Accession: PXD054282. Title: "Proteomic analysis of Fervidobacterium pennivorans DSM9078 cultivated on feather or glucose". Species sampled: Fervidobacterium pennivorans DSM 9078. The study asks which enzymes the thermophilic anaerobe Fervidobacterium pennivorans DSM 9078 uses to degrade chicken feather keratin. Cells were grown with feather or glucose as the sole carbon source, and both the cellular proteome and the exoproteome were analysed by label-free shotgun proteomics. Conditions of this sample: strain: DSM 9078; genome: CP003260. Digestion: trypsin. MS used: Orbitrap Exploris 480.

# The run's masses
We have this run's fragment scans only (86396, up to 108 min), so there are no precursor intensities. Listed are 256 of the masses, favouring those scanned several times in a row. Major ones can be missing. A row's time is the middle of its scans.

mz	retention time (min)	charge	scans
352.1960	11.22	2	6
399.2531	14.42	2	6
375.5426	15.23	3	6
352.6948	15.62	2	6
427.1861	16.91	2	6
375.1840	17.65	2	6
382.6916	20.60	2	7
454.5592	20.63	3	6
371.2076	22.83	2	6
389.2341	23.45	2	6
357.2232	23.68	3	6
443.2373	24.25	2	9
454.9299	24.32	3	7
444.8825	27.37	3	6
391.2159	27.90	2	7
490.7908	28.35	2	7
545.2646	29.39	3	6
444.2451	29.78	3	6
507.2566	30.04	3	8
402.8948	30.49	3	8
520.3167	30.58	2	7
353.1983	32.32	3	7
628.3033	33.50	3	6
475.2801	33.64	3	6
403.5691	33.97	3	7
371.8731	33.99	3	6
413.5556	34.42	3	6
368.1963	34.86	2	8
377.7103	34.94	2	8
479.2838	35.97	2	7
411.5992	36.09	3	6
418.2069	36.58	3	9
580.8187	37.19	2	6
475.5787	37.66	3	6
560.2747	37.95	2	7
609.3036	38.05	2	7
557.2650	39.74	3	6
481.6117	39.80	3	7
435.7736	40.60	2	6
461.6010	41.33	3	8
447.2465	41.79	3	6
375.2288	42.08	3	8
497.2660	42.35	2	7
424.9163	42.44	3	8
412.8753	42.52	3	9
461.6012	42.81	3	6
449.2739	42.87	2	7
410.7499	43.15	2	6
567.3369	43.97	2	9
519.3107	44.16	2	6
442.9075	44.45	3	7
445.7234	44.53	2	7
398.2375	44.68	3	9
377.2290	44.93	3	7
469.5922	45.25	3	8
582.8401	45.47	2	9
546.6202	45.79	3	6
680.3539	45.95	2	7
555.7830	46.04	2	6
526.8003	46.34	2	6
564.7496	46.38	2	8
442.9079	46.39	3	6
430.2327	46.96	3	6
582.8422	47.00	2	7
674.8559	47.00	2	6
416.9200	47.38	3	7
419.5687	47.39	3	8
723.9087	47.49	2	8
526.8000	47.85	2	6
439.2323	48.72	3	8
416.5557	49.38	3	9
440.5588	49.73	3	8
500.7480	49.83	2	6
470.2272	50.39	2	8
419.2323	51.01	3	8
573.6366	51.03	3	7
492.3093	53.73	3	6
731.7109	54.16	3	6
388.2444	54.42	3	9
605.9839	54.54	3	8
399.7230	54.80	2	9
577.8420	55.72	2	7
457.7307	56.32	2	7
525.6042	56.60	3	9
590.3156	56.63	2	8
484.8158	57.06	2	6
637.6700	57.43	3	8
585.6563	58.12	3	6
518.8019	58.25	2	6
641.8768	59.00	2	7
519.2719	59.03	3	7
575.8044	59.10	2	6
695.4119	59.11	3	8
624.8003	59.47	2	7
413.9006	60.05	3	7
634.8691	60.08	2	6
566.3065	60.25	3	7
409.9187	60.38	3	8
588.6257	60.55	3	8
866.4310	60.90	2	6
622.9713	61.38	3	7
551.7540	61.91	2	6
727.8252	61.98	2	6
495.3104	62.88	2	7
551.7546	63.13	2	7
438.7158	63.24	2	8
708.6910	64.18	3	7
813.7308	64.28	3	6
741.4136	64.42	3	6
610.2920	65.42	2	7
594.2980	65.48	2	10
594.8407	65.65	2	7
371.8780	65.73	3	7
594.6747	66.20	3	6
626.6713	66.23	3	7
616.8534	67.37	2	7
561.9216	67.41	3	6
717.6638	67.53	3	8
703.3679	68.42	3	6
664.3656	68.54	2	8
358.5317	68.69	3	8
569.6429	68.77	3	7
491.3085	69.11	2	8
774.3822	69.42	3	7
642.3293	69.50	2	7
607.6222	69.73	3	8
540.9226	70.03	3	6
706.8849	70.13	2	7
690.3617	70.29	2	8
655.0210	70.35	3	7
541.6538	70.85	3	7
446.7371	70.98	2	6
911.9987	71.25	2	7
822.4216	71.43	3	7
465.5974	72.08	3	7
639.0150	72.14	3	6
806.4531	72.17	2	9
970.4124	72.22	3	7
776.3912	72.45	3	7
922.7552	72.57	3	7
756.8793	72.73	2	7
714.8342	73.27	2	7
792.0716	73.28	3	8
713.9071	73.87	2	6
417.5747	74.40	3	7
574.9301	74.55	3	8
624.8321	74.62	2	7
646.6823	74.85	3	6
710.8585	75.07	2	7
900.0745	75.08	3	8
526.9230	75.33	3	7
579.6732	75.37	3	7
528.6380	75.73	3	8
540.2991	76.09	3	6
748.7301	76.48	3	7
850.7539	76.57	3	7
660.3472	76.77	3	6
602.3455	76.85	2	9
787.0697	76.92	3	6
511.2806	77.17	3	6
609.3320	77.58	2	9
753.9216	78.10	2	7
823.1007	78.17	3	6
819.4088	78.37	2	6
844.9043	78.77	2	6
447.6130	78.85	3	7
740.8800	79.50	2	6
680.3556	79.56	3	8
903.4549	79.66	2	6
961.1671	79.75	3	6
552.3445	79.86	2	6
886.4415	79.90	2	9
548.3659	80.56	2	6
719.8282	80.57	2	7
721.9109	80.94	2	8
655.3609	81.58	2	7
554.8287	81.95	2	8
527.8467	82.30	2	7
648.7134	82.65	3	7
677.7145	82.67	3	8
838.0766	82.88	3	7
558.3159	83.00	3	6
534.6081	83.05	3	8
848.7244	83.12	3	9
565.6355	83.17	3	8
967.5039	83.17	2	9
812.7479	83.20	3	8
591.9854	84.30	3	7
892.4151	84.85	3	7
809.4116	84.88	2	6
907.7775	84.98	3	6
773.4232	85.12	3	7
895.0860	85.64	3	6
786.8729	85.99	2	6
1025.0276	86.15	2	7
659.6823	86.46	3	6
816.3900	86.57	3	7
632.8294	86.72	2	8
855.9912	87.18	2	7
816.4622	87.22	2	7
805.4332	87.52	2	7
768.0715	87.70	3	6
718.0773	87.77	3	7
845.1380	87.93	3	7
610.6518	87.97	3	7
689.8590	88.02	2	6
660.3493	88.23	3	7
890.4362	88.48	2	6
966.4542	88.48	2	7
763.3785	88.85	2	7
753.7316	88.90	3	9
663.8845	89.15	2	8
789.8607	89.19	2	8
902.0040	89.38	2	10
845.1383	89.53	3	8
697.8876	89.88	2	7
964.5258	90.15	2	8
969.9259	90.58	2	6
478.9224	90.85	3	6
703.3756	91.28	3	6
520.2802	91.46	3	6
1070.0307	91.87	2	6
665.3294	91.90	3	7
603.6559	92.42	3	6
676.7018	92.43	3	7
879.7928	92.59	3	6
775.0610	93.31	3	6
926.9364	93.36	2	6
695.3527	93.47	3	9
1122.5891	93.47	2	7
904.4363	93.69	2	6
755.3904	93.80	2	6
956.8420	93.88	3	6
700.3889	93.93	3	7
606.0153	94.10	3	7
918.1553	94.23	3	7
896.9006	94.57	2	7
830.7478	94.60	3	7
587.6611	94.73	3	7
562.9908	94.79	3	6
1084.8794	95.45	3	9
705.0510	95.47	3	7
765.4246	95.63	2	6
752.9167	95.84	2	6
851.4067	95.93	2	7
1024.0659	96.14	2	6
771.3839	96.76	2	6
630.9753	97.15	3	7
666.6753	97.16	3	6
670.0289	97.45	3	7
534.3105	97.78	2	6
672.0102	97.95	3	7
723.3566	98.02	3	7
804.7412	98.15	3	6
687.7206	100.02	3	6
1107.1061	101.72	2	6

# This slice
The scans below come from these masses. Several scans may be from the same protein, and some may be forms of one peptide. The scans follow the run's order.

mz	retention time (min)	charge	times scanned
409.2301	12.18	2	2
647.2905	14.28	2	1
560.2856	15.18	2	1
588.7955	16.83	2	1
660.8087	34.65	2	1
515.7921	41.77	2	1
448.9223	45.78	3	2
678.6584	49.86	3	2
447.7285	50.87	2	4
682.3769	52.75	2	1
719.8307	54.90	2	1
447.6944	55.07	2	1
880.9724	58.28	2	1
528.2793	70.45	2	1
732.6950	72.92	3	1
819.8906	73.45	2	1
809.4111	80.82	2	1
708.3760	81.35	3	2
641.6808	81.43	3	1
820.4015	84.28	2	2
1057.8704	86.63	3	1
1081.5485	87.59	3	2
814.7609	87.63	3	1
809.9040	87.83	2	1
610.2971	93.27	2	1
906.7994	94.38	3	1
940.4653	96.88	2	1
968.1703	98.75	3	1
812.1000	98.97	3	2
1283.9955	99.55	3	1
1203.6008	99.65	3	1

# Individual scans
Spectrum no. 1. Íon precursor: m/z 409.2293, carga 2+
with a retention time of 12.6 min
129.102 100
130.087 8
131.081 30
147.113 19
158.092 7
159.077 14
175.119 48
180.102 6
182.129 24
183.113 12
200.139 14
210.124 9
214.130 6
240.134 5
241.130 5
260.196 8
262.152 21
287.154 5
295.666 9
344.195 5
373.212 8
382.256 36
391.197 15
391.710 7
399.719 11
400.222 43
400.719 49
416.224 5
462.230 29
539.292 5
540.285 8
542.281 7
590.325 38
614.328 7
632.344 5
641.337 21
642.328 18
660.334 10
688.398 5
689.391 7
Assignments: 158.092 = y1-NH3 | 175.119 = y1 | 200.139 = a2 | 210.124 = b2-H2O | 262.152 = y2 | 287.154 = y5-NH3²⁺ | 295.666 = y5²⁺ | 391.197 = y3 | 400.222 = precursor-H2O²⁺ | 400.719 = precursor-NH3²⁺ | 462.230 = y4 | 590.325 = y5 | 689.391 = y6
Leading candidate: QVKAESR
Confidence in the match: 99%
From: Ornithine carbamoyltransferase (argF, H9UC34)

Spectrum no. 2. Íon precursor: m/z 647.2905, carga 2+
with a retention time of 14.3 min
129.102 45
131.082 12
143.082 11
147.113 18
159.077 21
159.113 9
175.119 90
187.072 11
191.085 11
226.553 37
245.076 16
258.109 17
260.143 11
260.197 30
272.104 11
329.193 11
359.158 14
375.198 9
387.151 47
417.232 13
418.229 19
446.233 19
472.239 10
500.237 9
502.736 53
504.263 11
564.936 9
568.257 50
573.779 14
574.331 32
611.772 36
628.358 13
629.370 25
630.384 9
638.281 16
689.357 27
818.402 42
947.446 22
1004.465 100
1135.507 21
Assignments: 131.082 = a2 | 143.082 = internal AA | 159.077 = b2 | 175.119 = y1 | 187.072 = internal GE | 245.076 = internal ED | 272.104 = b3-H2O | 375.198 = y3 | 446.233 = y4 | 502.736 = y9²⁺ | 568.257 = y10²⁺ | 574.331 = y5 | 611.772 = y11²⁺ | 638.281 = precursor-H2O²⁺ | 689.357 = y6 | 818.402 = y7 | 947.446 = y8 | 1004.465 = y9 | 1135.507 = y10
Leading candidate: ASMGEEDKAAER
Confidence in the match: 99%
From: Ornithine carbamoyltransferase (argF, H9UC34)

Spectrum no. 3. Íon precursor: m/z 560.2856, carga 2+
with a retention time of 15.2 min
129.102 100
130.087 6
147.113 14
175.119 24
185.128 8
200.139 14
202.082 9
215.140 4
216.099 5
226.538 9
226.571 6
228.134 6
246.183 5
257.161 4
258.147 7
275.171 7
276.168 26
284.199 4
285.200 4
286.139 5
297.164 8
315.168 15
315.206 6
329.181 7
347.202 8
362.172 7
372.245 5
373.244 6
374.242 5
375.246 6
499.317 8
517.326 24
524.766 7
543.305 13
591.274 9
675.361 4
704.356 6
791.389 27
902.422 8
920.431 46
Assignments: 175.119 = y1 | 200.139 = b2 | 329.181 = b3 | 347.202 = y3 | 524.766 = y9²⁺ | 591.274 = y5 | 704.356 = y6 | 791.389 = y7 | 902.422 = y8-H2O | 920.431 = y8
Leading candidate: AKESIEDTAR
Confidence in the match: 99%
From: Ornithine carbamoyltransferase (argF, H9UC34)

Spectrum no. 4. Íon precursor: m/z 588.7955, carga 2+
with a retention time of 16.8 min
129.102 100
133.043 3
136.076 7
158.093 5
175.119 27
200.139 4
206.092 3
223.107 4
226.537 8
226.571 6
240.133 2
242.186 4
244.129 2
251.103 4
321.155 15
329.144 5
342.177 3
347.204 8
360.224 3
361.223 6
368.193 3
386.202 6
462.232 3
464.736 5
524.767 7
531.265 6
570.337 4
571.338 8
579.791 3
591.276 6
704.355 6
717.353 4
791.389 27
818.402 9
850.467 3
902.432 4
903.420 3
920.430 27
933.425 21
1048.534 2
Compared with scan 3, this peptide measures about 57.02 Da heavier. Shared peaks include that scan's y1, y3, y5, y6, y7, y8 and y9²⁺. Moved by the same mass: scan 3's b3 to 386.202 (b4 here).
Assignments: 158.093 = y1-NH3 | 175.119 = y1 | 240.133 = b3-NH3 | 347.204 = y3 | 368.193 = b4-H2O | 386.202 = b4 | 462.232 = y4 | 524.767 = y9²⁺ | 579.791 = precursor-H2O²⁺ | 591.276 = y5 | 704.355 = y6 | 791.389 = y7 | 902.432 = y8-H2O | 920.430 = y8 | 1048.534 = y9
Leading candidate: GAKESIEDTAR
Confidence in the match: 99%
From: Ornithine carbamoyltransferase (argF, H9UC34)

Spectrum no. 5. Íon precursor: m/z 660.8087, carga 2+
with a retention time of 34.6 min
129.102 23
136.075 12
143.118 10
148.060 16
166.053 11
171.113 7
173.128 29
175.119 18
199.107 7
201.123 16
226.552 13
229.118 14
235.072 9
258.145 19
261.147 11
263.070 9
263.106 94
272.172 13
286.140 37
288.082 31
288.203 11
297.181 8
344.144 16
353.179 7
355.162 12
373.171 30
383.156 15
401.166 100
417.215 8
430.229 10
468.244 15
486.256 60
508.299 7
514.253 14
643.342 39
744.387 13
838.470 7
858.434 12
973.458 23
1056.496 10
Assignments: 173.128 = a2 | 175.119 = y1 | 201.123 = b2 | 288.203 = y2 | 643.342 = y5 | 744.387 = y6 | 858.434 = y7 | 973.458 = y8 | 1056.496 = y9-CH4SO
Leading candidate: SLM(+15.99)DNTPEEIR
Confidence in the match: 99%
From: Ornithine carbamoyltransferase (argF, H9UC34)

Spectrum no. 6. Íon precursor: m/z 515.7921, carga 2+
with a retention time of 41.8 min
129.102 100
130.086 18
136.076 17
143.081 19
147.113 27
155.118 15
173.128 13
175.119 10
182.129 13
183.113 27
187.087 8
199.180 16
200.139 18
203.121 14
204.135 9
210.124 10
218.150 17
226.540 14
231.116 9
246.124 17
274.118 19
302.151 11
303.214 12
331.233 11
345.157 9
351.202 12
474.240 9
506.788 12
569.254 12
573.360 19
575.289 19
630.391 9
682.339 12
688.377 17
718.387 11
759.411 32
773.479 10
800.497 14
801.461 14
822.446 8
Assignments: 129.102 = y1-H2O | 130.086 = y1-NH3 | 147.113 = y1 | 200.139 = y2-H2O | 218.150 = y2 | 331.233 = y3 | 506.788 = precursor-H2O²⁺ | 569.254 = b5-H2O | 573.360 = y5 | 682.339 = b6-H2O | 773.479 = y7
Leading candidate: QETVEILAK
Confidence in the match: 99%
From: Ornithine carbamoyltransferase (argF, H9UC34)

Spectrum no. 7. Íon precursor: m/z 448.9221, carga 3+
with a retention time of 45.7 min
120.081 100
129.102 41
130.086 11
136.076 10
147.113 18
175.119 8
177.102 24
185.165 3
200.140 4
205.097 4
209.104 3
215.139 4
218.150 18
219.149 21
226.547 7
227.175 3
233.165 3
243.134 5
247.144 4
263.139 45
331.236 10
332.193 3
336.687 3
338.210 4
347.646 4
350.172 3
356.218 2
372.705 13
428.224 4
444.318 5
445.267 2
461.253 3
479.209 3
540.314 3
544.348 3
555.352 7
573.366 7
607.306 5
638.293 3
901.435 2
Relative to scan 6, the neutral mass is about 314.17 Da heavier. Recurring here: that scan's y1, y2, y3 and y5.
Assignments: 120.081 = immonium F | 129.102 = y1-H2O | 130.086 = y1-NH3 | 147.113 = y1 | 177.102 = a2 | 200.140 = y2-H2O | 205.097 = b2 | 215.139 = internal EI-CO | 218.150 = y2 | 227.175 = internal IL | 243.134 = internal EI | 331.236 = y3 | 338.210 = internal EIL-H2O | 356.218 = internal EIL | 444.318 = y4 | 461.253 = b4 | 555.352 = y5-H2O | 573.366 = y5 | 901.435 = b8
Leading candidate: GFKQET(-18.01)VEILAK
Confidence in the match: 55%
Other candidates: GFKQE(-18.01)TVEILAK (30%); other (15%)
From: Ornithine carbamoyltransferase (argF, H9UC34)

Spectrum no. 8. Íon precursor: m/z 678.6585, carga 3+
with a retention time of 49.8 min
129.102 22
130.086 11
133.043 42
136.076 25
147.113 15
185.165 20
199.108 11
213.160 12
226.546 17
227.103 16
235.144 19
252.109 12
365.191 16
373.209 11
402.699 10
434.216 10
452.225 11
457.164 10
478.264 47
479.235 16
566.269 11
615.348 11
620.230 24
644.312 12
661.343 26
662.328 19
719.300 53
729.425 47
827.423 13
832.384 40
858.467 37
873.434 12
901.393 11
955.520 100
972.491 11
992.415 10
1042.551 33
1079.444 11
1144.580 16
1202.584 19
Assignments: 129.102 = y1-H2O | 130.086 = y1-NH3 | 133.043 = immonium C(cam) | 136.076 = immonium Y | 147.113 = y1 | 185.165 = internal VI-CO | 199.108 = internal PE-CO | 213.160 = internal VI | 227.103 = internal PE | 373.209 = y3 | 457.164 = b4 | 478.264 = y8²⁺ | 620.230 = b5 | 719.300 = b6 | 729.425 = y6 | 832.384 = b7 | 858.467 = y7 | 955.520 = y8 | 992.415 = b8 | 1042.551 = y9 | 1079.444 = b9 | 1202.584 = y10
Leading candidate: MGMHYVIC(+57.02)SPESLRPEK
Confidence in the match: 99%
From: Ornithine carbamoyltransferase (argF, H9UC34)

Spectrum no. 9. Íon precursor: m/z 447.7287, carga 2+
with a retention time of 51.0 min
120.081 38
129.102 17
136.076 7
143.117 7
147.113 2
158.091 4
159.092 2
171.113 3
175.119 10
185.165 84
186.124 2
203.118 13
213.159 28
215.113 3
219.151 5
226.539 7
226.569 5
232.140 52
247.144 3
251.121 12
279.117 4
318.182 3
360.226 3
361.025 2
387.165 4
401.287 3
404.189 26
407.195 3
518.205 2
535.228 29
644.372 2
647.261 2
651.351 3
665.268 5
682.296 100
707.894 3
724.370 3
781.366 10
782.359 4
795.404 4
Assignments: 120.081 = immonium F | 158.091 = y1-NH3 | 175.119 = y1 | 185.165 = a2 | 213.159 = b2 | 215.113 = y2-NH3 | 219.151 = internal VF-CO | 232.140 = y2 | 247.144 = internal VF | 251.121 = internal FM-CO | 279.117 = internal FM | 360.226 = b3 | 387.165 = y4-NH3 | 404.189 = y4 | 518.205 = y5-NH3 | 535.228 = y5 | 665.268 = y6-NH3 | 682.296 = y6 | 781.366 = y7
Leading candidate: LVFMGDGR
Confidence in the match: 99%
From: Ornithine carbamoyltransferase (argF, H9UC34)

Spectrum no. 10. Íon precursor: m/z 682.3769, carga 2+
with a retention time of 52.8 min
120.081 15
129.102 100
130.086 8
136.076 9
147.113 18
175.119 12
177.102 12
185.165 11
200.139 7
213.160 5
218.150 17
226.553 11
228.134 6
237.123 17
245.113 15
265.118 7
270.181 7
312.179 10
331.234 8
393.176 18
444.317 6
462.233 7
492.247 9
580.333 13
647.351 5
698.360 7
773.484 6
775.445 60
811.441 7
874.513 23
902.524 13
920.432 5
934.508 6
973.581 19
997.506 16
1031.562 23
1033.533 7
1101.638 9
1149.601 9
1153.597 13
Against scan 6, the neutral mass is about 333.17 Da heavier. The peaks in common include scan 6's y1, y2, y3 and y7.
Assignments: 120.081 = immonium F | 129.102 = y1-H2O | 130.086 = y1-NH3 | 147.113 = y1 | 177.102 = a2 | 200.139 = y2-H2O | 218.150 = y2 | 331.234 = y3 | 444.317 = y4 | 462.233 = b4 | 580.333 = y10²⁺ | 773.484 = y7 | 902.524 = y8 | 920.432 = b8 | 1031.562 = y9 | 1033.533 = b9
Leading candidate: GFKQ(+0.98)ETVEILAK
Confidence in the match: 99%
From: Ornithine carbamoyltransferase (argF, H9UC34)

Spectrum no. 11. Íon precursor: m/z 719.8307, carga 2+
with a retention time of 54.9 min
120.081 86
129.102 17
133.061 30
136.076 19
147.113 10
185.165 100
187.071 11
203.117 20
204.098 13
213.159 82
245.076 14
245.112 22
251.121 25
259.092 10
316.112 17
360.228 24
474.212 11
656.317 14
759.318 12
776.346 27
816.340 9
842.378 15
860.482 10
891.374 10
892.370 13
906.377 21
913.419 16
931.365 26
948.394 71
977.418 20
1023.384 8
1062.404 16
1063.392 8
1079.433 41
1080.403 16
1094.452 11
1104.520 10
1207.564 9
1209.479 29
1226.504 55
Relative to scan 9, this peptide measures about 544.20 Da heavier. The peaks in common include scan 9's b2 and b3. Moved by the same mass: scan 9's y2 to 776.346 (y7 here), y4 to 948.394 (y9 here), y5 to 1079.433 (y10 here), y6 to 1226.504 (y11 here).
Assignments: 120.081 = immonium F | 133.061 = y1 | 185.165 = a2 | 187.071 = y2-NH3 | 204.098 = y2 | 213.159 = b2 | 360.228 = b3 | 759.318 = y7-NH3 | 776.346 = y7 | 891.374 = y8 | 931.365 = y9-NH3 | 948.394 = y9 | 1062.404 = y10-NH3 | 1079.433 = y10 | 1104.520 = b10 | 1209.479 = y11-NH3 | 1226.504 = y11
Leading candidate: LVFMGDGRNNMAN
Confidence in the match: 99%
From: Ornithine carbamoyltransferase (argF, H9UC34)

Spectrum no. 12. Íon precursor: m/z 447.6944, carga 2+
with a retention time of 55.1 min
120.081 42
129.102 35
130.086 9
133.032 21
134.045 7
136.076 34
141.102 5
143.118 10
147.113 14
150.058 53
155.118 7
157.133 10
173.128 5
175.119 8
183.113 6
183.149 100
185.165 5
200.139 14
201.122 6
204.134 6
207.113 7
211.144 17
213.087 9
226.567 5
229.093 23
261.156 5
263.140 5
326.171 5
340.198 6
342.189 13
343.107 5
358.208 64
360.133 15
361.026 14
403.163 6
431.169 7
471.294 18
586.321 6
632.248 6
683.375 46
Assignments: 150.058 = y1 | 229.093 = b2 | 263.140 = y2 | 343.107 = b3-NH3 | 360.133 = b3 | 431.169 = b4 | 632.248 = b6
Leading candidate: NNMANSLM
Confidence in the match: 99%
From: Ornithine carbamoyltransferase (argF, H9UC34)

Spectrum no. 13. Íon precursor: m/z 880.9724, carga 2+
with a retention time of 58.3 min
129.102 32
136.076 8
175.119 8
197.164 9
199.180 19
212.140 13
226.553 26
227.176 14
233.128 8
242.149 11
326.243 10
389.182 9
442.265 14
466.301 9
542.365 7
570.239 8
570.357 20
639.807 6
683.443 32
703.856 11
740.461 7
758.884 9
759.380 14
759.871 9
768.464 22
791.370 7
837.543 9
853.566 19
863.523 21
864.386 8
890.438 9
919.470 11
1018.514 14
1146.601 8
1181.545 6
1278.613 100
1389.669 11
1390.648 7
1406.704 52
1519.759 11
Assignments: 136.076 = immonium Y | 175.119 = y1 | 389.182 = internal QPY | 466.301 = b4-NH3 | 639.807 = y10²⁺ | 791.370 = y6 | 890.438 = y7 | 1181.545 = y9 | 1278.613 = y10 | 1519.759 = y12
Leading candidate: KLLQPYQVNEELMR
Confidence in the match: 99%
From: Ornithine carbamoyltransferase (argF, H9UC34)

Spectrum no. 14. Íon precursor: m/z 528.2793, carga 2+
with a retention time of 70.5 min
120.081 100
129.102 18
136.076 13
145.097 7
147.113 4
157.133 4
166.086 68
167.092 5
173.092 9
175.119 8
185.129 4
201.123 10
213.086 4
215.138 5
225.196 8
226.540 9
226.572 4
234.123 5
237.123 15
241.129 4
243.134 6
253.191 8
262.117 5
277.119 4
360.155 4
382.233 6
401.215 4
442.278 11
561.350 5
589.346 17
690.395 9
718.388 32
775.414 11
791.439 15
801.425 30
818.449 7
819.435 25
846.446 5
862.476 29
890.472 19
Assignments: 120.081 = immonium F | 145.097 = internal TA-CO | 157.133 = internal LA-CO | 166.086 = y1 | 167.092 = y1 13C | 173.092 = internal TA | 185.129 = internal LA | 237.123 = y2 | 241.129 = b2-NH3 | 277.119 = internal FE | 401.215 = b7-H2O²⁺ | 442.278 = b4 | 561.350 = a5 | 589.346 = b5 | 690.395 = a6 | 718.388 = b6 | 791.439 = a7 | 801.425 = b7-H2O | 819.435 = b7 | 862.476 = a8 | 890.472 = b8
Leading candidate: TRLAFETAF
Confidence in the match: 99%
From: Ornithine carbamoyltransferase (argF, H9UC34)

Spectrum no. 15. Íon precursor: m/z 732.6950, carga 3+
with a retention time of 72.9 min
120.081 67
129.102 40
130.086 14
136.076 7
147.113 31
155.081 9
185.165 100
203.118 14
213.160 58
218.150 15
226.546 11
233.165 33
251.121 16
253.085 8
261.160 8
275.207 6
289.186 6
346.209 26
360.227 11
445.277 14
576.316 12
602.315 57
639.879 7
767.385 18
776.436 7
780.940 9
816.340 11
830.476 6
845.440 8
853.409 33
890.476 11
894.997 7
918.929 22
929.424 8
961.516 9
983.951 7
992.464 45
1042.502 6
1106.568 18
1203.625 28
Against scan 11, the neutral mass is about 757.42 Da heavier. Shared peaks include scan 11's b2 and b3. Moved by the same mass: scan 11's y1 to 890.476 (y9 here), y2 to 961.516 (y10 here).
Assignments: 120.081 = immonium F | 129.102 = y1-H2O | 130.086 = y1-NH3 | 147.113 = y1 | 185.165 = a2 | 213.160 = b2 | 218.150 = y2 | 289.186 = y3 | 346.209 = y4 | 360.227 = b3 | 445.277 = y5 | 576.316 = y6 | 767.385 = y15²⁺ | 776.436 = y8 | 853.409 = y17²⁺ | 890.476 = y9 | 918.929 = y18²⁺ | 961.516 = y10 | 983.951 = y19-NH3²⁺ | 992.464 = y19²⁺
Leading candidate: LVFMGDGRNNMANSLMVGAAK
Confidence in the match: 99%
From: Ornithine carbamoyltransferase (argF, H9UC34)

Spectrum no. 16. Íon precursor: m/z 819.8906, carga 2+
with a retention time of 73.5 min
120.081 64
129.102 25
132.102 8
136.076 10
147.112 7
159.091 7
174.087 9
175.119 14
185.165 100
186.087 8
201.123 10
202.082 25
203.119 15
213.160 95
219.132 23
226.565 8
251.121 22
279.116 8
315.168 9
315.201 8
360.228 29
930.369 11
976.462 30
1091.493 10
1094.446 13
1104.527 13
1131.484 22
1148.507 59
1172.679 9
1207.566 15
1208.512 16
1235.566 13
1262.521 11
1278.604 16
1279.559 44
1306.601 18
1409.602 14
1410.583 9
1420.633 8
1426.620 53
Relative to scan 11, the neutral mass is about 200.12 Da heavier. Shared peaks include scan 11's b2, b3 and b10. Shifted by that mass: that scan's y7 to 976.462 (y9 here), y8 to 1091.493 (y10 here), y9 to 1148.507 (y11 here), y10 to 1279.559 (y12 here), y11 to 1426.620 (y13 here).
Assignments: 120.081 = immonium F | 132.102 = y1 | 174.087 = internal NS-CO | 185.165 = a2 | 186.087 = internal AN | 201.123 = y2-H2O | 202.082 = internal NS | 213.160 = b2 | 219.132 = y2 | 251.121 = internal FM-CO | 279.116 = internal FM | 315.168 = y3-H2O | 360.228 = b3 | 976.462 = y9 | 1091.493 = y10 | 1104.527 = b10 | 1131.484 = y11-NH3 | 1148.507 = y11 | 1207.566 = a11 | 1235.566 = b11 | 1262.521 = y12-NH3 | 1278.604 = a12 | 1279.559 = y12 | 1306.601 = b12 | 1409.602 = y13-NH3 | 1420.633 = b13 | 1426.620 = y13
Leading candidate: LVFMGDGRNNMANSL
Confidence in the match: 99%
From: Ornithine carbamoyltransferase (argF, H9UC34)

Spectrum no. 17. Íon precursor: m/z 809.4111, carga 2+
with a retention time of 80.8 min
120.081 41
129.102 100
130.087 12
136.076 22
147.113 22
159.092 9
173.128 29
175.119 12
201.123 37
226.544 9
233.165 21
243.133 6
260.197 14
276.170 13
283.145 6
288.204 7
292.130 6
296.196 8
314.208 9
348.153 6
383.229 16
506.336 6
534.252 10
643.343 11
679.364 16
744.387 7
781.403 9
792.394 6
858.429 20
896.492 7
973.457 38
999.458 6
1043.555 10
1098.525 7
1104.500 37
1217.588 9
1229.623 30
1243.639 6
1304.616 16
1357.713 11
Compared with scan 5, this peptide measures about 297.20 Da heavier. Recurring here: that scan's b2, y1, y2, y5, y6, y7 and y8.
Assignments: 173.128 = a2 | 175.119 = y1 | 201.123 = b2 | 288.204 = y2 | 296.196 = b3-H2O | 314.208 = b3 | 383.229 = b4-H2O | 643.343 = y5 | 744.387 = y6 | 858.429 = y7 | 973.457 = y8 | 1104.500 = y9 | 1217.588 = y10 | 1304.616 = y11
Leading candidate: SILSLMDNTPEEIR
Confidence in the match: 99%
From: Ornithine carbamoyltransferase (argF, H9UC34)

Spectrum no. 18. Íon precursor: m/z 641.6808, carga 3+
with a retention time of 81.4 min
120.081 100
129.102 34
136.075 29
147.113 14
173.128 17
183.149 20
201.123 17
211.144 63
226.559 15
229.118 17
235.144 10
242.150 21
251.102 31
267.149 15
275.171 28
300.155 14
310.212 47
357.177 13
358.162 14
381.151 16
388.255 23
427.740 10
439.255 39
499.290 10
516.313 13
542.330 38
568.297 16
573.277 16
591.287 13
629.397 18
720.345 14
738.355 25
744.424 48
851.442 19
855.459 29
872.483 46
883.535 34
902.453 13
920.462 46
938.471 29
Assignments: 120.081 = immonium F | 129.102 = y1-H2O | 147.113 = y1 | 183.149 = internal PI-CO | 201.123 = y2-NH3 | 211.144 = internal PI | 229.118 = internal DI | 242.150 = internal IQ | 275.171 = y3 | 357.177 = internal IQD | 381.151 = b4 | 388.255 = y4 | 427.740 = y8-H2O²⁺ | 499.290 = y5-NH3 | 516.313 = y5 | 573.277 = b6-H2O | 591.287 = b6 | 629.397 = y6 | 720.345 = b7-H2O | 738.355 = b7 | 744.424 = y7 | 851.442 = b8 | 855.459 = y8-NH3 | 872.483 = y8 | 920.462 = b9-H2O | 938.471 = b9
Leading candidate: EGGHPIFLSIQDIQLGAK
Confidence in the match: 99%
From: Ornithine carbamoyltransferase (argF, H9UC34)

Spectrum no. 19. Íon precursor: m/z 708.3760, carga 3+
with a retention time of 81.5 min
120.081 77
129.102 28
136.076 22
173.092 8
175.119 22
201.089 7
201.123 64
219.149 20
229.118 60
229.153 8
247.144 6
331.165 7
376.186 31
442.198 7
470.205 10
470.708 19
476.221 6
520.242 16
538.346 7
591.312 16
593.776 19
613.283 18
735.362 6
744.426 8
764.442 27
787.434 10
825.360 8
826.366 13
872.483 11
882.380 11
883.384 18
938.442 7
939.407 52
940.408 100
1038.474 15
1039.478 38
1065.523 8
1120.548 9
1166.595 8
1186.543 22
Relative to scan 18, this peptide measures about 200.09 Da heavier. The peaks in common include scan 18's y7 and y8. Moved by the same mass: that scan's b7 to 938.442 (b9 here).
Assignments: 120.081 = immonium F | 129.102 = y1-H2O | 173.092 = a2 | 201.089 = b2 | 201.123 = y2-NH3 | 744.426 = y7 | 872.483 = y8 | 938.442 = b9 | 1120.548 = b11-H2O
Leading candidate: AEEGGHPIFLSIQDIQLGAK
Confidence in the match: 60%
Other candidates: other (40%)
From: Ornithine carbamoyltransferase (argF, H9UC34), if the peptide is right

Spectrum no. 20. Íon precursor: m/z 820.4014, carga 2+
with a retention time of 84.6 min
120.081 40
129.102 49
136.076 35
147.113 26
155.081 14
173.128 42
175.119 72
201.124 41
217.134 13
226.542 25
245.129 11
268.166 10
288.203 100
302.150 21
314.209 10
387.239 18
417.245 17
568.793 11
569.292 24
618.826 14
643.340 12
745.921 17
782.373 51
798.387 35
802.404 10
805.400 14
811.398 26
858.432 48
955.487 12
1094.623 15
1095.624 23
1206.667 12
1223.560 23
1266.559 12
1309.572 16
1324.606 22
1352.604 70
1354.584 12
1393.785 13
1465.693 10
Against scan 17, the neutral mass is about 21.98 Da heavier. Recurring here: that scan's b2, b3, y1, y2, y5 and y7.
Assignments: 173.128 = a2 | 175.119 = y1 | 201.124 = b2 | 288.203 = y2 | 314.209 = b3 | 417.245 = y3 | 643.340 = y5 | 782.373 = b7 | 811.398 = precursor-H2O²⁺ | 858.432 = y7 | 1223.560 = b11 | 1309.572 = y11-NH3 | 1324.606 = a12 | 1352.604 = b12 | 1465.693 = b13
Leading candidate: SILSLMDNTPEEIR + a sodium ion in place of a proton (+21.982 Da) (site open)
Confidence in the match: 90%
From: Ornithine carbamoyltransferase (argF, H9UC34)

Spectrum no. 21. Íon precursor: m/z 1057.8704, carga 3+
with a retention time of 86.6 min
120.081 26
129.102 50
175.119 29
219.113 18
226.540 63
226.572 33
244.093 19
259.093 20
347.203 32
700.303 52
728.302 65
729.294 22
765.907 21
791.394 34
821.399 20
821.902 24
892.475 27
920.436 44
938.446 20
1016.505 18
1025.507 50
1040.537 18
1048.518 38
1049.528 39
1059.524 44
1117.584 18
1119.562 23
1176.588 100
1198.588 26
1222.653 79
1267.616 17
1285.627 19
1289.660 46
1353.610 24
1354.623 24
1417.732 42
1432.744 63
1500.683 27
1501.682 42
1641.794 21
Against scan 4, the neutral mass is about 1995.01 Da heavier. Shared peaks include scan 4's y1, y3, y7, y8 and y9.
Assignments: 120.081 = immonium F | 175.119 = y1 | 219.113 = b2 | 244.093 = internal QD | 259.093 = internal EE | 347.203 = y3 | 700.303 = a7 | 728.302 = b7 | 765.907 = y14²⁺ | 791.394 = y7 | 821.399 = b15²⁺ | 821.902 = b15²⁺ 13C | 920.436 = y8 | 938.446 = b9 | 1048.518 = y9 | 1049.528 = y9 13C | 1117.584 = y20²⁺ | 1119.562 = y10 | 1176.588 = y11 | 1198.588 = b11 | 1222.653 = y22²⁺ | 1267.616 = b12-H2O | 1285.627 = b12 | 1289.660 = y12 | 1417.732 = y13 | 1641.794 = b15
Leading candidate: FAEEGGHPIFLSIQDIQLGAKESIEDTAR
Confidence in the match: 99%
From: Ornithine carbamoyltransferase (argF, H9UC34)

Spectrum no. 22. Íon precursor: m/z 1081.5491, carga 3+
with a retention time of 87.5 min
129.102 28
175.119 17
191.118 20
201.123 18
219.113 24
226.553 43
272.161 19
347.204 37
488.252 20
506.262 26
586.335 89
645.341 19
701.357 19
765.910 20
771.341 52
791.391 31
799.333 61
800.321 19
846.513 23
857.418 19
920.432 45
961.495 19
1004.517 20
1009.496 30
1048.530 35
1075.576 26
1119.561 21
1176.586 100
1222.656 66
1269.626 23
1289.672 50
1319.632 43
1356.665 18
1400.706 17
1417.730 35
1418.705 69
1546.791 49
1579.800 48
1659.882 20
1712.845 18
Relative to scan 21, the neutral mass is about 71.04 Da heavier. The peaks in common include scan 21's y8, y9, y10, y11, y12, y13, y14²⁺ and y22²⁺. Moved by the same mass: that scan's b7 to 799.333 (b8 here), b11 to 1269.626 (b12 here), b12 to 1356.665 (b13 here).
Assignments: 175.119 = y1 | 191.118 = a2 | 201.123 = internal LS | 219.113 = b2 | 347.204 = y3 | 645.341 = y12²⁺ | 765.910 = y14²⁺ | 771.341 = a8 | 791.391 = y7 | 799.333 = b8 | 920.432 = y8 | 1048.530 = y9 | 1119.561 = y10 | 1176.586 = y11 | 1222.656 = y22²⁺ | 1269.626 = b12 | 1289.672 = y12 | 1356.665 = b13 | 1400.706 = y13-NH3 | 1417.730 = y13 | 1579.800 = b15-H2O
Leading candidate: AFAEEGGHPIFLSIQDIQLGAKESIEDTAR
Confidence in the match: 90%
From: Ornithine carbamoyltransferase (argF, H9UC34)

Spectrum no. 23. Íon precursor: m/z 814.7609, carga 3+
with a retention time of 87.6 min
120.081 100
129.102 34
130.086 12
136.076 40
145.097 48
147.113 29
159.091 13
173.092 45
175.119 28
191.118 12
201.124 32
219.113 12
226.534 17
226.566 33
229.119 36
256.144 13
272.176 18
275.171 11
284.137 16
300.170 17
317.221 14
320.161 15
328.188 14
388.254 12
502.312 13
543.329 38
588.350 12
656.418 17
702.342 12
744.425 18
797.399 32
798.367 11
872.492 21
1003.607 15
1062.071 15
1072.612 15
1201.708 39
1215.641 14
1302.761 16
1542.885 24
Against scan 18, the neutral mass is about 519.24 Da heavier. The peaks in common include scan 18's y1, y3, y4, y7 and y8.
Assignments: 120.081 = immonium F | 129.102 = y1-H2O | 130.086 = y1-NH3 | 145.097 = a2 | 147.113 = y1 | 173.092 = b2 | 191.118 = internal AF-CO | 201.124 = y2-NH3 | 219.113 = internal AF | 229.119 = internal DI | 275.171 = y3 | 320.161 = b3 | 388.254 = y4 | 744.425 = y7 | 872.492 = y8 | 1062.071 = y20²⁺ | 1542.885 = y14
Leading candidate: TAFAEEGGHPIFLSIQDIQLGAK
Confidence in the match: 90%
From: Ornithine carbamoyltransferase (argF, H9UC34)

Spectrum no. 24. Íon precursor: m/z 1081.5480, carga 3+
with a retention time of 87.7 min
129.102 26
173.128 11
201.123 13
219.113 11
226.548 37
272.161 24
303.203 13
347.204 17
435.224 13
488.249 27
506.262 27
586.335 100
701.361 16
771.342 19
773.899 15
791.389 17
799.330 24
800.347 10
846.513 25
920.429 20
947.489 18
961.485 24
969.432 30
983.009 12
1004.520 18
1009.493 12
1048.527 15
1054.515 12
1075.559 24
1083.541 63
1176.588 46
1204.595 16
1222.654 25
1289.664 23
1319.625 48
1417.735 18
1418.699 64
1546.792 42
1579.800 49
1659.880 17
Same precursor as scan 22 and at about the same time. Shared peaks include scan 22's y3, y7, y8, y9, y11, y12, y13 and y22²⁺.
Assignments: 219.113 = b2 | 347.204 = y3 | 771.342 = a8 | 791.389 = y7 | 799.330 = b8 | 920.429 = y8 | 1048.527 = y9 | 1075.559 = precursor-H2O³⁺ | 1176.588 = y11 | 1222.654 = y22²⁺ | 1289.664 = y12 | 1417.735 = y13 | 1579.800 = b15-H2O
Leading candidate: AFAEEGGHPIFLSIQDIQLGAKESIEDTAR
Confidence in the match: 90%
From: Ornithine carbamoyltransferase (argF, H9UC34)

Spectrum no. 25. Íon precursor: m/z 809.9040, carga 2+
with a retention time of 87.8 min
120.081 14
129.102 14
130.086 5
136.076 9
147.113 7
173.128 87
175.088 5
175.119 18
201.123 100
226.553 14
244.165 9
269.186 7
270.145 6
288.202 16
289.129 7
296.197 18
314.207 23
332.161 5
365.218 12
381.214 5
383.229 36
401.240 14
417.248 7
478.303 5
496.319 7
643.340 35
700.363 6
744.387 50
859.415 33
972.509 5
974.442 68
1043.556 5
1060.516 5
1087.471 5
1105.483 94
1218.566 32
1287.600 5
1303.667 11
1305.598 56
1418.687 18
Compared with scan 17, this peptide measures about 0.99 Da heavier. The peaks in common include scan 17's b2, b3, y1, y2, y5 and y6. Moved by the same mass: scan 17's y7 to 859.415, y8 to 974.442, y9 to 1105.483, y10 to 1218.566, y11 to 1305.598.
Assignments: 173.128 = a2 | 175.119 = y1 | 201.123 = b2 | 288.202 = y2 | 296.197 = b3-H2O | 314.207 = b3 | 332.161 = internal SLM | 383.229 = b4-H2O | 401.240 = b4 | 417.248 = y3 | 643.340 = y5 | 744.387 = y6 | 859.415 = y7 | 974.442 = y8 | 1087.471 = y9-H2O | 1105.483 = y9 | 1218.566 = y10 | 1305.598 = y11 | 1418.687 = y12
Leading candidate: SILSLMDN(+0.98)TPEEIR
Confidence in the match: 99%
From: Ornithine carbamoyltransferase (argF, H9UC34)

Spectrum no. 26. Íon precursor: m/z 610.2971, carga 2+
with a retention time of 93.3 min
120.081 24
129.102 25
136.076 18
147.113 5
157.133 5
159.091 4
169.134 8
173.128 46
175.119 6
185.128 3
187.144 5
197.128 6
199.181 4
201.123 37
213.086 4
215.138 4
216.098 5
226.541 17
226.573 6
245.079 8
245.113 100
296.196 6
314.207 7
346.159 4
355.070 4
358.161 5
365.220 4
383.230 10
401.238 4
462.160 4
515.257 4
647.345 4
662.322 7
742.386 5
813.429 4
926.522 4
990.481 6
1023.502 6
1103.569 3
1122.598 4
Compared with scan 17, the neutral mass is about 398.23 Da lighter. The peaks in common include that scan's b2 and b3. Shifted by that mass: scan 17's y5 to 245.113 (y2 here), y6 to 346.159 (y3 here).
Assignments: 173.128 = a2 | 201.123 = b2 | 216.098 = internal NT | 245.113 = y2 | 296.196 = b3-H2O | 314.207 = b3 | 346.159 = y3 | 383.230 = b4-H2O | 401.238 = b4
Leading candidate: SILSLMDNTPE
Confidence in the match: 99%
From: Ornithine carbamoyltransferase (argF, H9UC34)

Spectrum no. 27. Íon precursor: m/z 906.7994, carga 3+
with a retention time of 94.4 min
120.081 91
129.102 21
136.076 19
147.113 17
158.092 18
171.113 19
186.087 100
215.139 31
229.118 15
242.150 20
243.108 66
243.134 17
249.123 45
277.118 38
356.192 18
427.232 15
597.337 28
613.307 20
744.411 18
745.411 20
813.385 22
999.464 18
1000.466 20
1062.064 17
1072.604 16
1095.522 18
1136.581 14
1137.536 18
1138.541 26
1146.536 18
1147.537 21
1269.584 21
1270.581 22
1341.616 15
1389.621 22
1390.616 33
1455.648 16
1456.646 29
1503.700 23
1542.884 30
Compared with scan 23, this peptide measures about 276.12 Da heavier. Recurring here: that scan's y1, y7, y14 and y20²⁺.
Assignments: 120.081 = immonium F | 129.102 = y1-H2O | 147.113 = y1 | 242.150 = internal LGA | 249.123 = a2 | 277.118 = b2 | 744.411 = y7 | 1062.064 = y20²⁺ | 1072.604 = y10 | 1542.884 = y14
Leading candidate: FETAFAEEGGHPIFLSIQDIQLGAK
Confidence in the match: 65%
Other candidates: other (35%)
From: Ornithine carbamoyltransferase (argF, H9UC34), if the peptide is right

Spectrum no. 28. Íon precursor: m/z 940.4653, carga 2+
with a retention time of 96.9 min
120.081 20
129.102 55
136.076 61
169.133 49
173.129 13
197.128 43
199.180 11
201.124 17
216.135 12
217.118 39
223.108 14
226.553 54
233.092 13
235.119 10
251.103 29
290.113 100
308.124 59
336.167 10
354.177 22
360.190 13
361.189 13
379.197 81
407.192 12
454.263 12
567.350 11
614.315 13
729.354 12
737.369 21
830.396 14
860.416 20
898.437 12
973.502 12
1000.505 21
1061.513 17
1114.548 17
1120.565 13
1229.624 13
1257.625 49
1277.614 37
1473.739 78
Assignments: 120.081 = immonium F | 136.076 = immonium Y | 169.133 = internal VP-CO | 197.128 = internal VP | 217.118 = y2 | 223.108 = a2 | 233.092 = b2-H2O | 235.119 = internal HP | 251.103 = b2 | 290.113 = b3-H2O | 308.124 = b3 | 336.167 = y3-H2O | 354.177 = y3 | 360.190 = internal PVY | 379.197 = a4 | 407.192 = b4 | 729.354 = y6 | 737.369 = y13²⁺ | 830.396 = y7 | 1000.505 = y9 | 1114.548 = y10 | 1277.614 = y11 | 1473.739 = y13
Leading candidate: YSGVPVYNGLTDLFHPT
Confidence in the match: 99%
From: Ornithine carbamoyltransferase (argF, H9UC34)

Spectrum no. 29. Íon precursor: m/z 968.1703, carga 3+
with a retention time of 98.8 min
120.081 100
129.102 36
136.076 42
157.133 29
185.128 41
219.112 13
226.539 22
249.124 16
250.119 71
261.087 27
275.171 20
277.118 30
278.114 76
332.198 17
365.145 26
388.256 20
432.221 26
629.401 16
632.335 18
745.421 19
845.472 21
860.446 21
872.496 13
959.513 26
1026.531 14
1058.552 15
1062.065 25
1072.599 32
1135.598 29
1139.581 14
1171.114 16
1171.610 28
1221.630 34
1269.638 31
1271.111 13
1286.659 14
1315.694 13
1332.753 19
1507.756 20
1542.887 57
Relative to scan 23, this peptide measures about 460.23 Da heavier. The peaks in common include scan 23's y3, y4, y8, y14 and y20²⁺.
Assignments: 120.081 = immonium F | 129.102 = y1-H2O | 157.133 = a2 | 185.128 = b2 | 219.112 = internal AF | 249.124 = internal FE-CO | 275.171 = y3 | 277.118 = internal FE | 332.198 = b3 | 388.256 = y4 | 629.401 = y6 | 872.496 = y8 | 1026.531 = y19²⁺ | 1062.065 = y20²⁺ | 1072.599 = y10 | 1135.598 = y21²⁺ | 1171.114 = y22²⁺ | 1171.610 = y22²⁺ 13C | 1221.630 = y23²⁺ | 1332.753 = y12 | 1542.887 = y14
Leading candidate: LAFETAFAEEGGHPIFLSIQDIQLGAK
Confidence in the match: 99%
From: Ornithine carbamoyltransferase (argF, H9UC34)

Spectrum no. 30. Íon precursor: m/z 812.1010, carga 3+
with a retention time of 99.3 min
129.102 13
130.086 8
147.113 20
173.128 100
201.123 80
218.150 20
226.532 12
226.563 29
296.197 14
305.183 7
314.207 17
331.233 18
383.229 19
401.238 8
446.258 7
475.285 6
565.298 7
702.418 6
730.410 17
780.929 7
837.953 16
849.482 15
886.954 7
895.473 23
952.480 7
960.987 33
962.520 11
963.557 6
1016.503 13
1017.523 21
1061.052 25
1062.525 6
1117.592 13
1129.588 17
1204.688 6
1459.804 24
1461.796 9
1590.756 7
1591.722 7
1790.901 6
Against scan 17, the neutral mass is about 816.47 Da heavier. Shared peaks include scan 17's b2 and b3. Shifted by that mass: scan 17's y5 to 1459.804 (y12 here).
Assignments: 129.102 = y1-H2O | 130.086 = y1-NH3 | 147.113 = y1 | 173.128 = a2 | 201.123 = b2 | 218.150 = y2 | 296.197 = b3-H2O | 314.207 = b3 | 331.233 = y3 | 383.229 = b4-H2O | 401.238 = b4 | 446.258 = y4 | 730.410 = y12²⁺ | 780.929 = y13²⁺ | 837.953 = y14²⁺ | 886.954 = y15-NH3²⁺ | 895.473 = y15²⁺ | 952.480 = y16-NH3²⁺ | 960.987 = y16²⁺ | 1017.523 = y17²⁺ | 1061.052 = y18²⁺ | 1117.592 = y19²⁺ | 1459.804 = y12
Leading candidate: SILSLMDNTPEEIRYLLDIAK
Confidence in the match: 99%
From: Ornithine carbamoyltransferase (argF, H9UC34)

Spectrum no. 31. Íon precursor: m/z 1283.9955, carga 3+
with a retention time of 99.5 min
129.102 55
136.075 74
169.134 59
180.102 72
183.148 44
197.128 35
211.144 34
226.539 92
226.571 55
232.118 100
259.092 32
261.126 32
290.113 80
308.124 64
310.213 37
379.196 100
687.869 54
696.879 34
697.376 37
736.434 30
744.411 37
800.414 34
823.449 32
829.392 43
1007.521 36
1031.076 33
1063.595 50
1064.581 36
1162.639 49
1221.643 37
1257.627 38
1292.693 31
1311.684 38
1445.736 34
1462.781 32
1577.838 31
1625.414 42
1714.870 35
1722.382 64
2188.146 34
Assignments: 129.102 = y1-H2O | 136.075 = immonium Y | 290.113 = b3-H2O | 308.124 = b3 | 1007.521 = y8 | 1162.639 = y20²⁺ | 1221.643 = y10 | 1292.693 = y22²⁺ | 1445.736 = y12-NH3 | 1462.781 = y12 | 1577.838 = y13 | 1722.382 = y30²⁺
Leading candidate: YSGVPVYNGLTDLFHPTQVLADLQTIEEEFGRLK
Confidence in the match: 60%
Other candidates: other (40%)
From: Ornithine carbamoyltransferase (argF, H9UC34), if the peptide is right

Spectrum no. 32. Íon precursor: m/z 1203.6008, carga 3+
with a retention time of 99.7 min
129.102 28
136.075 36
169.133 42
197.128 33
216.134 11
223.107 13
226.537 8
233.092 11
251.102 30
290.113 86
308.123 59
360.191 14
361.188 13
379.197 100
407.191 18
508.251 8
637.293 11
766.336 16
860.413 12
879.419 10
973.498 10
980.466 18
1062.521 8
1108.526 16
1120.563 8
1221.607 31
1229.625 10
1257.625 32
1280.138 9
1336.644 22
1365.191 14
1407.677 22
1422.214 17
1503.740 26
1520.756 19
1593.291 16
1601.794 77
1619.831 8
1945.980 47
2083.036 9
Against scan 28, this peptide measures about 1728.86 Da heavier. The peaks in common include that scan's b2, b3 and b4. Shifted by that mass, divided by the ion's charge: that scan's y2 to 1945.980 (y17 here), y3 to 2083.036 (y18 here), y13²⁺ to 1601.794 (y28²⁺ here).
Assignments: 136.075 = immonium Y | 169.133 = internal VP-CO | 197.128 = internal VP | 223.107 = a2 | 233.092 = b2-H2O | 251.102 = b2 | 290.113 = b3-H2O | 308.123 = b3 | 360.191 = internal PVY | 379.197 = a4 | 407.191 = b4 | 508.251 = y4 | 637.293 = y5 | 766.336 = y6 | 879.419 = y7 | 973.498 = y17²⁺ | 980.466 = y8 | 1108.526 = y9 | 1221.607 = y10 | 1229.625 = y21²⁺ | 1280.138 = y22²⁺ | 1336.644 = y11 | 1365.191 = y24²⁺ | 1407.677 = y12 | 1503.740 = y26²⁺ | 1520.756 = y13 | 1593.291 = y28-NH3²⁺ | 1601.794 = y28²⁺ | 1619.831 = y14 | 1945.980 = y17 | 2083.036 = y18
Leading candidate: YSGVPVYNGLTDLFHPTQVLADLQTIEEEFGR
Confidence in the match: 99%
From: Ornithine carbamoyltransferase (argF, H9UC34)

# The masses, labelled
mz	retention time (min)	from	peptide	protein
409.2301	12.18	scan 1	QVKAESR	argF
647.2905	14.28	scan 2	ASMGEEDKAAER	argF
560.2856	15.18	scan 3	AKESIEDTAR	argF
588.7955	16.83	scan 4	GAKESIEDTAR	argF
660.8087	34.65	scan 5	SLM(+15.99)DNTPEEIR	argF
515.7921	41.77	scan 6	QETVEILAK	argF
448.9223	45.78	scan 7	GFKQET(-18.01)VEILAK (site uncertain)	argF
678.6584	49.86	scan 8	MGMHYVIC(+57.02)SPESLRPEK	argF
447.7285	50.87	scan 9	LVFMGDGR	argF
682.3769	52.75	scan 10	GFKQ(+0.98)ETVEILAK	argF
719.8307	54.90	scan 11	LVFMGDGRNNMAN	argF
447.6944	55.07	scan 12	NNMANSLM	argF
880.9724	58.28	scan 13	KLLQPYQVNEELMR	argF
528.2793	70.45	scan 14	TRLAFETAF	argF
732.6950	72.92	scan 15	LVFMGDGRNNMANSLMVGAAK	argF
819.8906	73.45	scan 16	LVFMGDGRNNMANSL	argF
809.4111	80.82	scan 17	SILSLMDNTPEEIR	argF
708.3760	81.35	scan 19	AEEGGHPIFLSIQDIQLGAK (uncertain)	argF, if the peptide is right
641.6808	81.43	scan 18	EGGHPIFLSIQDIQLGAK	argF
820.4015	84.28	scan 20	SILSLMDNTPEEIR + a sodium ion in place of a proton (+21.982 Da) (site open)	argF
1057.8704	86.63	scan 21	FAEEGGHPIFLSIQDIQLGAKESIEDTAR	argF
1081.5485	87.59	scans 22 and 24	AFAEEGGHPIFLSIQDIQLGAKESIEDTAR	argF
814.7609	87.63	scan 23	TAFAEEGGHPIFLSIQDIQLGAK	argF
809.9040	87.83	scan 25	SILSLMDN(+0.98)TPEEIR	argF
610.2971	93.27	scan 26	SILSLMDNTPE	argF
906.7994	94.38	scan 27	FETAFAEEGGHPIFLSIQDIQLGAK (uncertain)	argF, if the peptide is right
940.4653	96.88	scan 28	YSGVPVYNGLTDLFHPT	argF
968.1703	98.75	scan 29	LAFETAFAEEGGHPIFLSIQDIQLGAK	argF
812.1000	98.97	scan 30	SILSLMDNTPEEIRYLLDIAK	argF
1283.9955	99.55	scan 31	YSGVPVYNGLTDLFHPTQVLADLQTIEEEFGRLK (uncertain)	argF, if the peptide is right
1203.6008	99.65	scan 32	YSGVPVYNGLTDLFHPTQVLADLQTIEEEFGR	argF

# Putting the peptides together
- Scans 1, 2, 3, 4, 5, 6, 7, 8, 9, 10, 11, 12, 13, 14, 15, 16, 17, 18, 20, 21, 22, 23, 24, 25, 26, 28, 29, 30 and 32: 25 peptides of Ornithine carbamoyltransferase (argF, H9UC34). These scans cover residues 9-36, 60-96, 109-152, 158-195, 234-245 and 247-260 of its 313 residues. Scans 19, 27 and 31 may belong here too.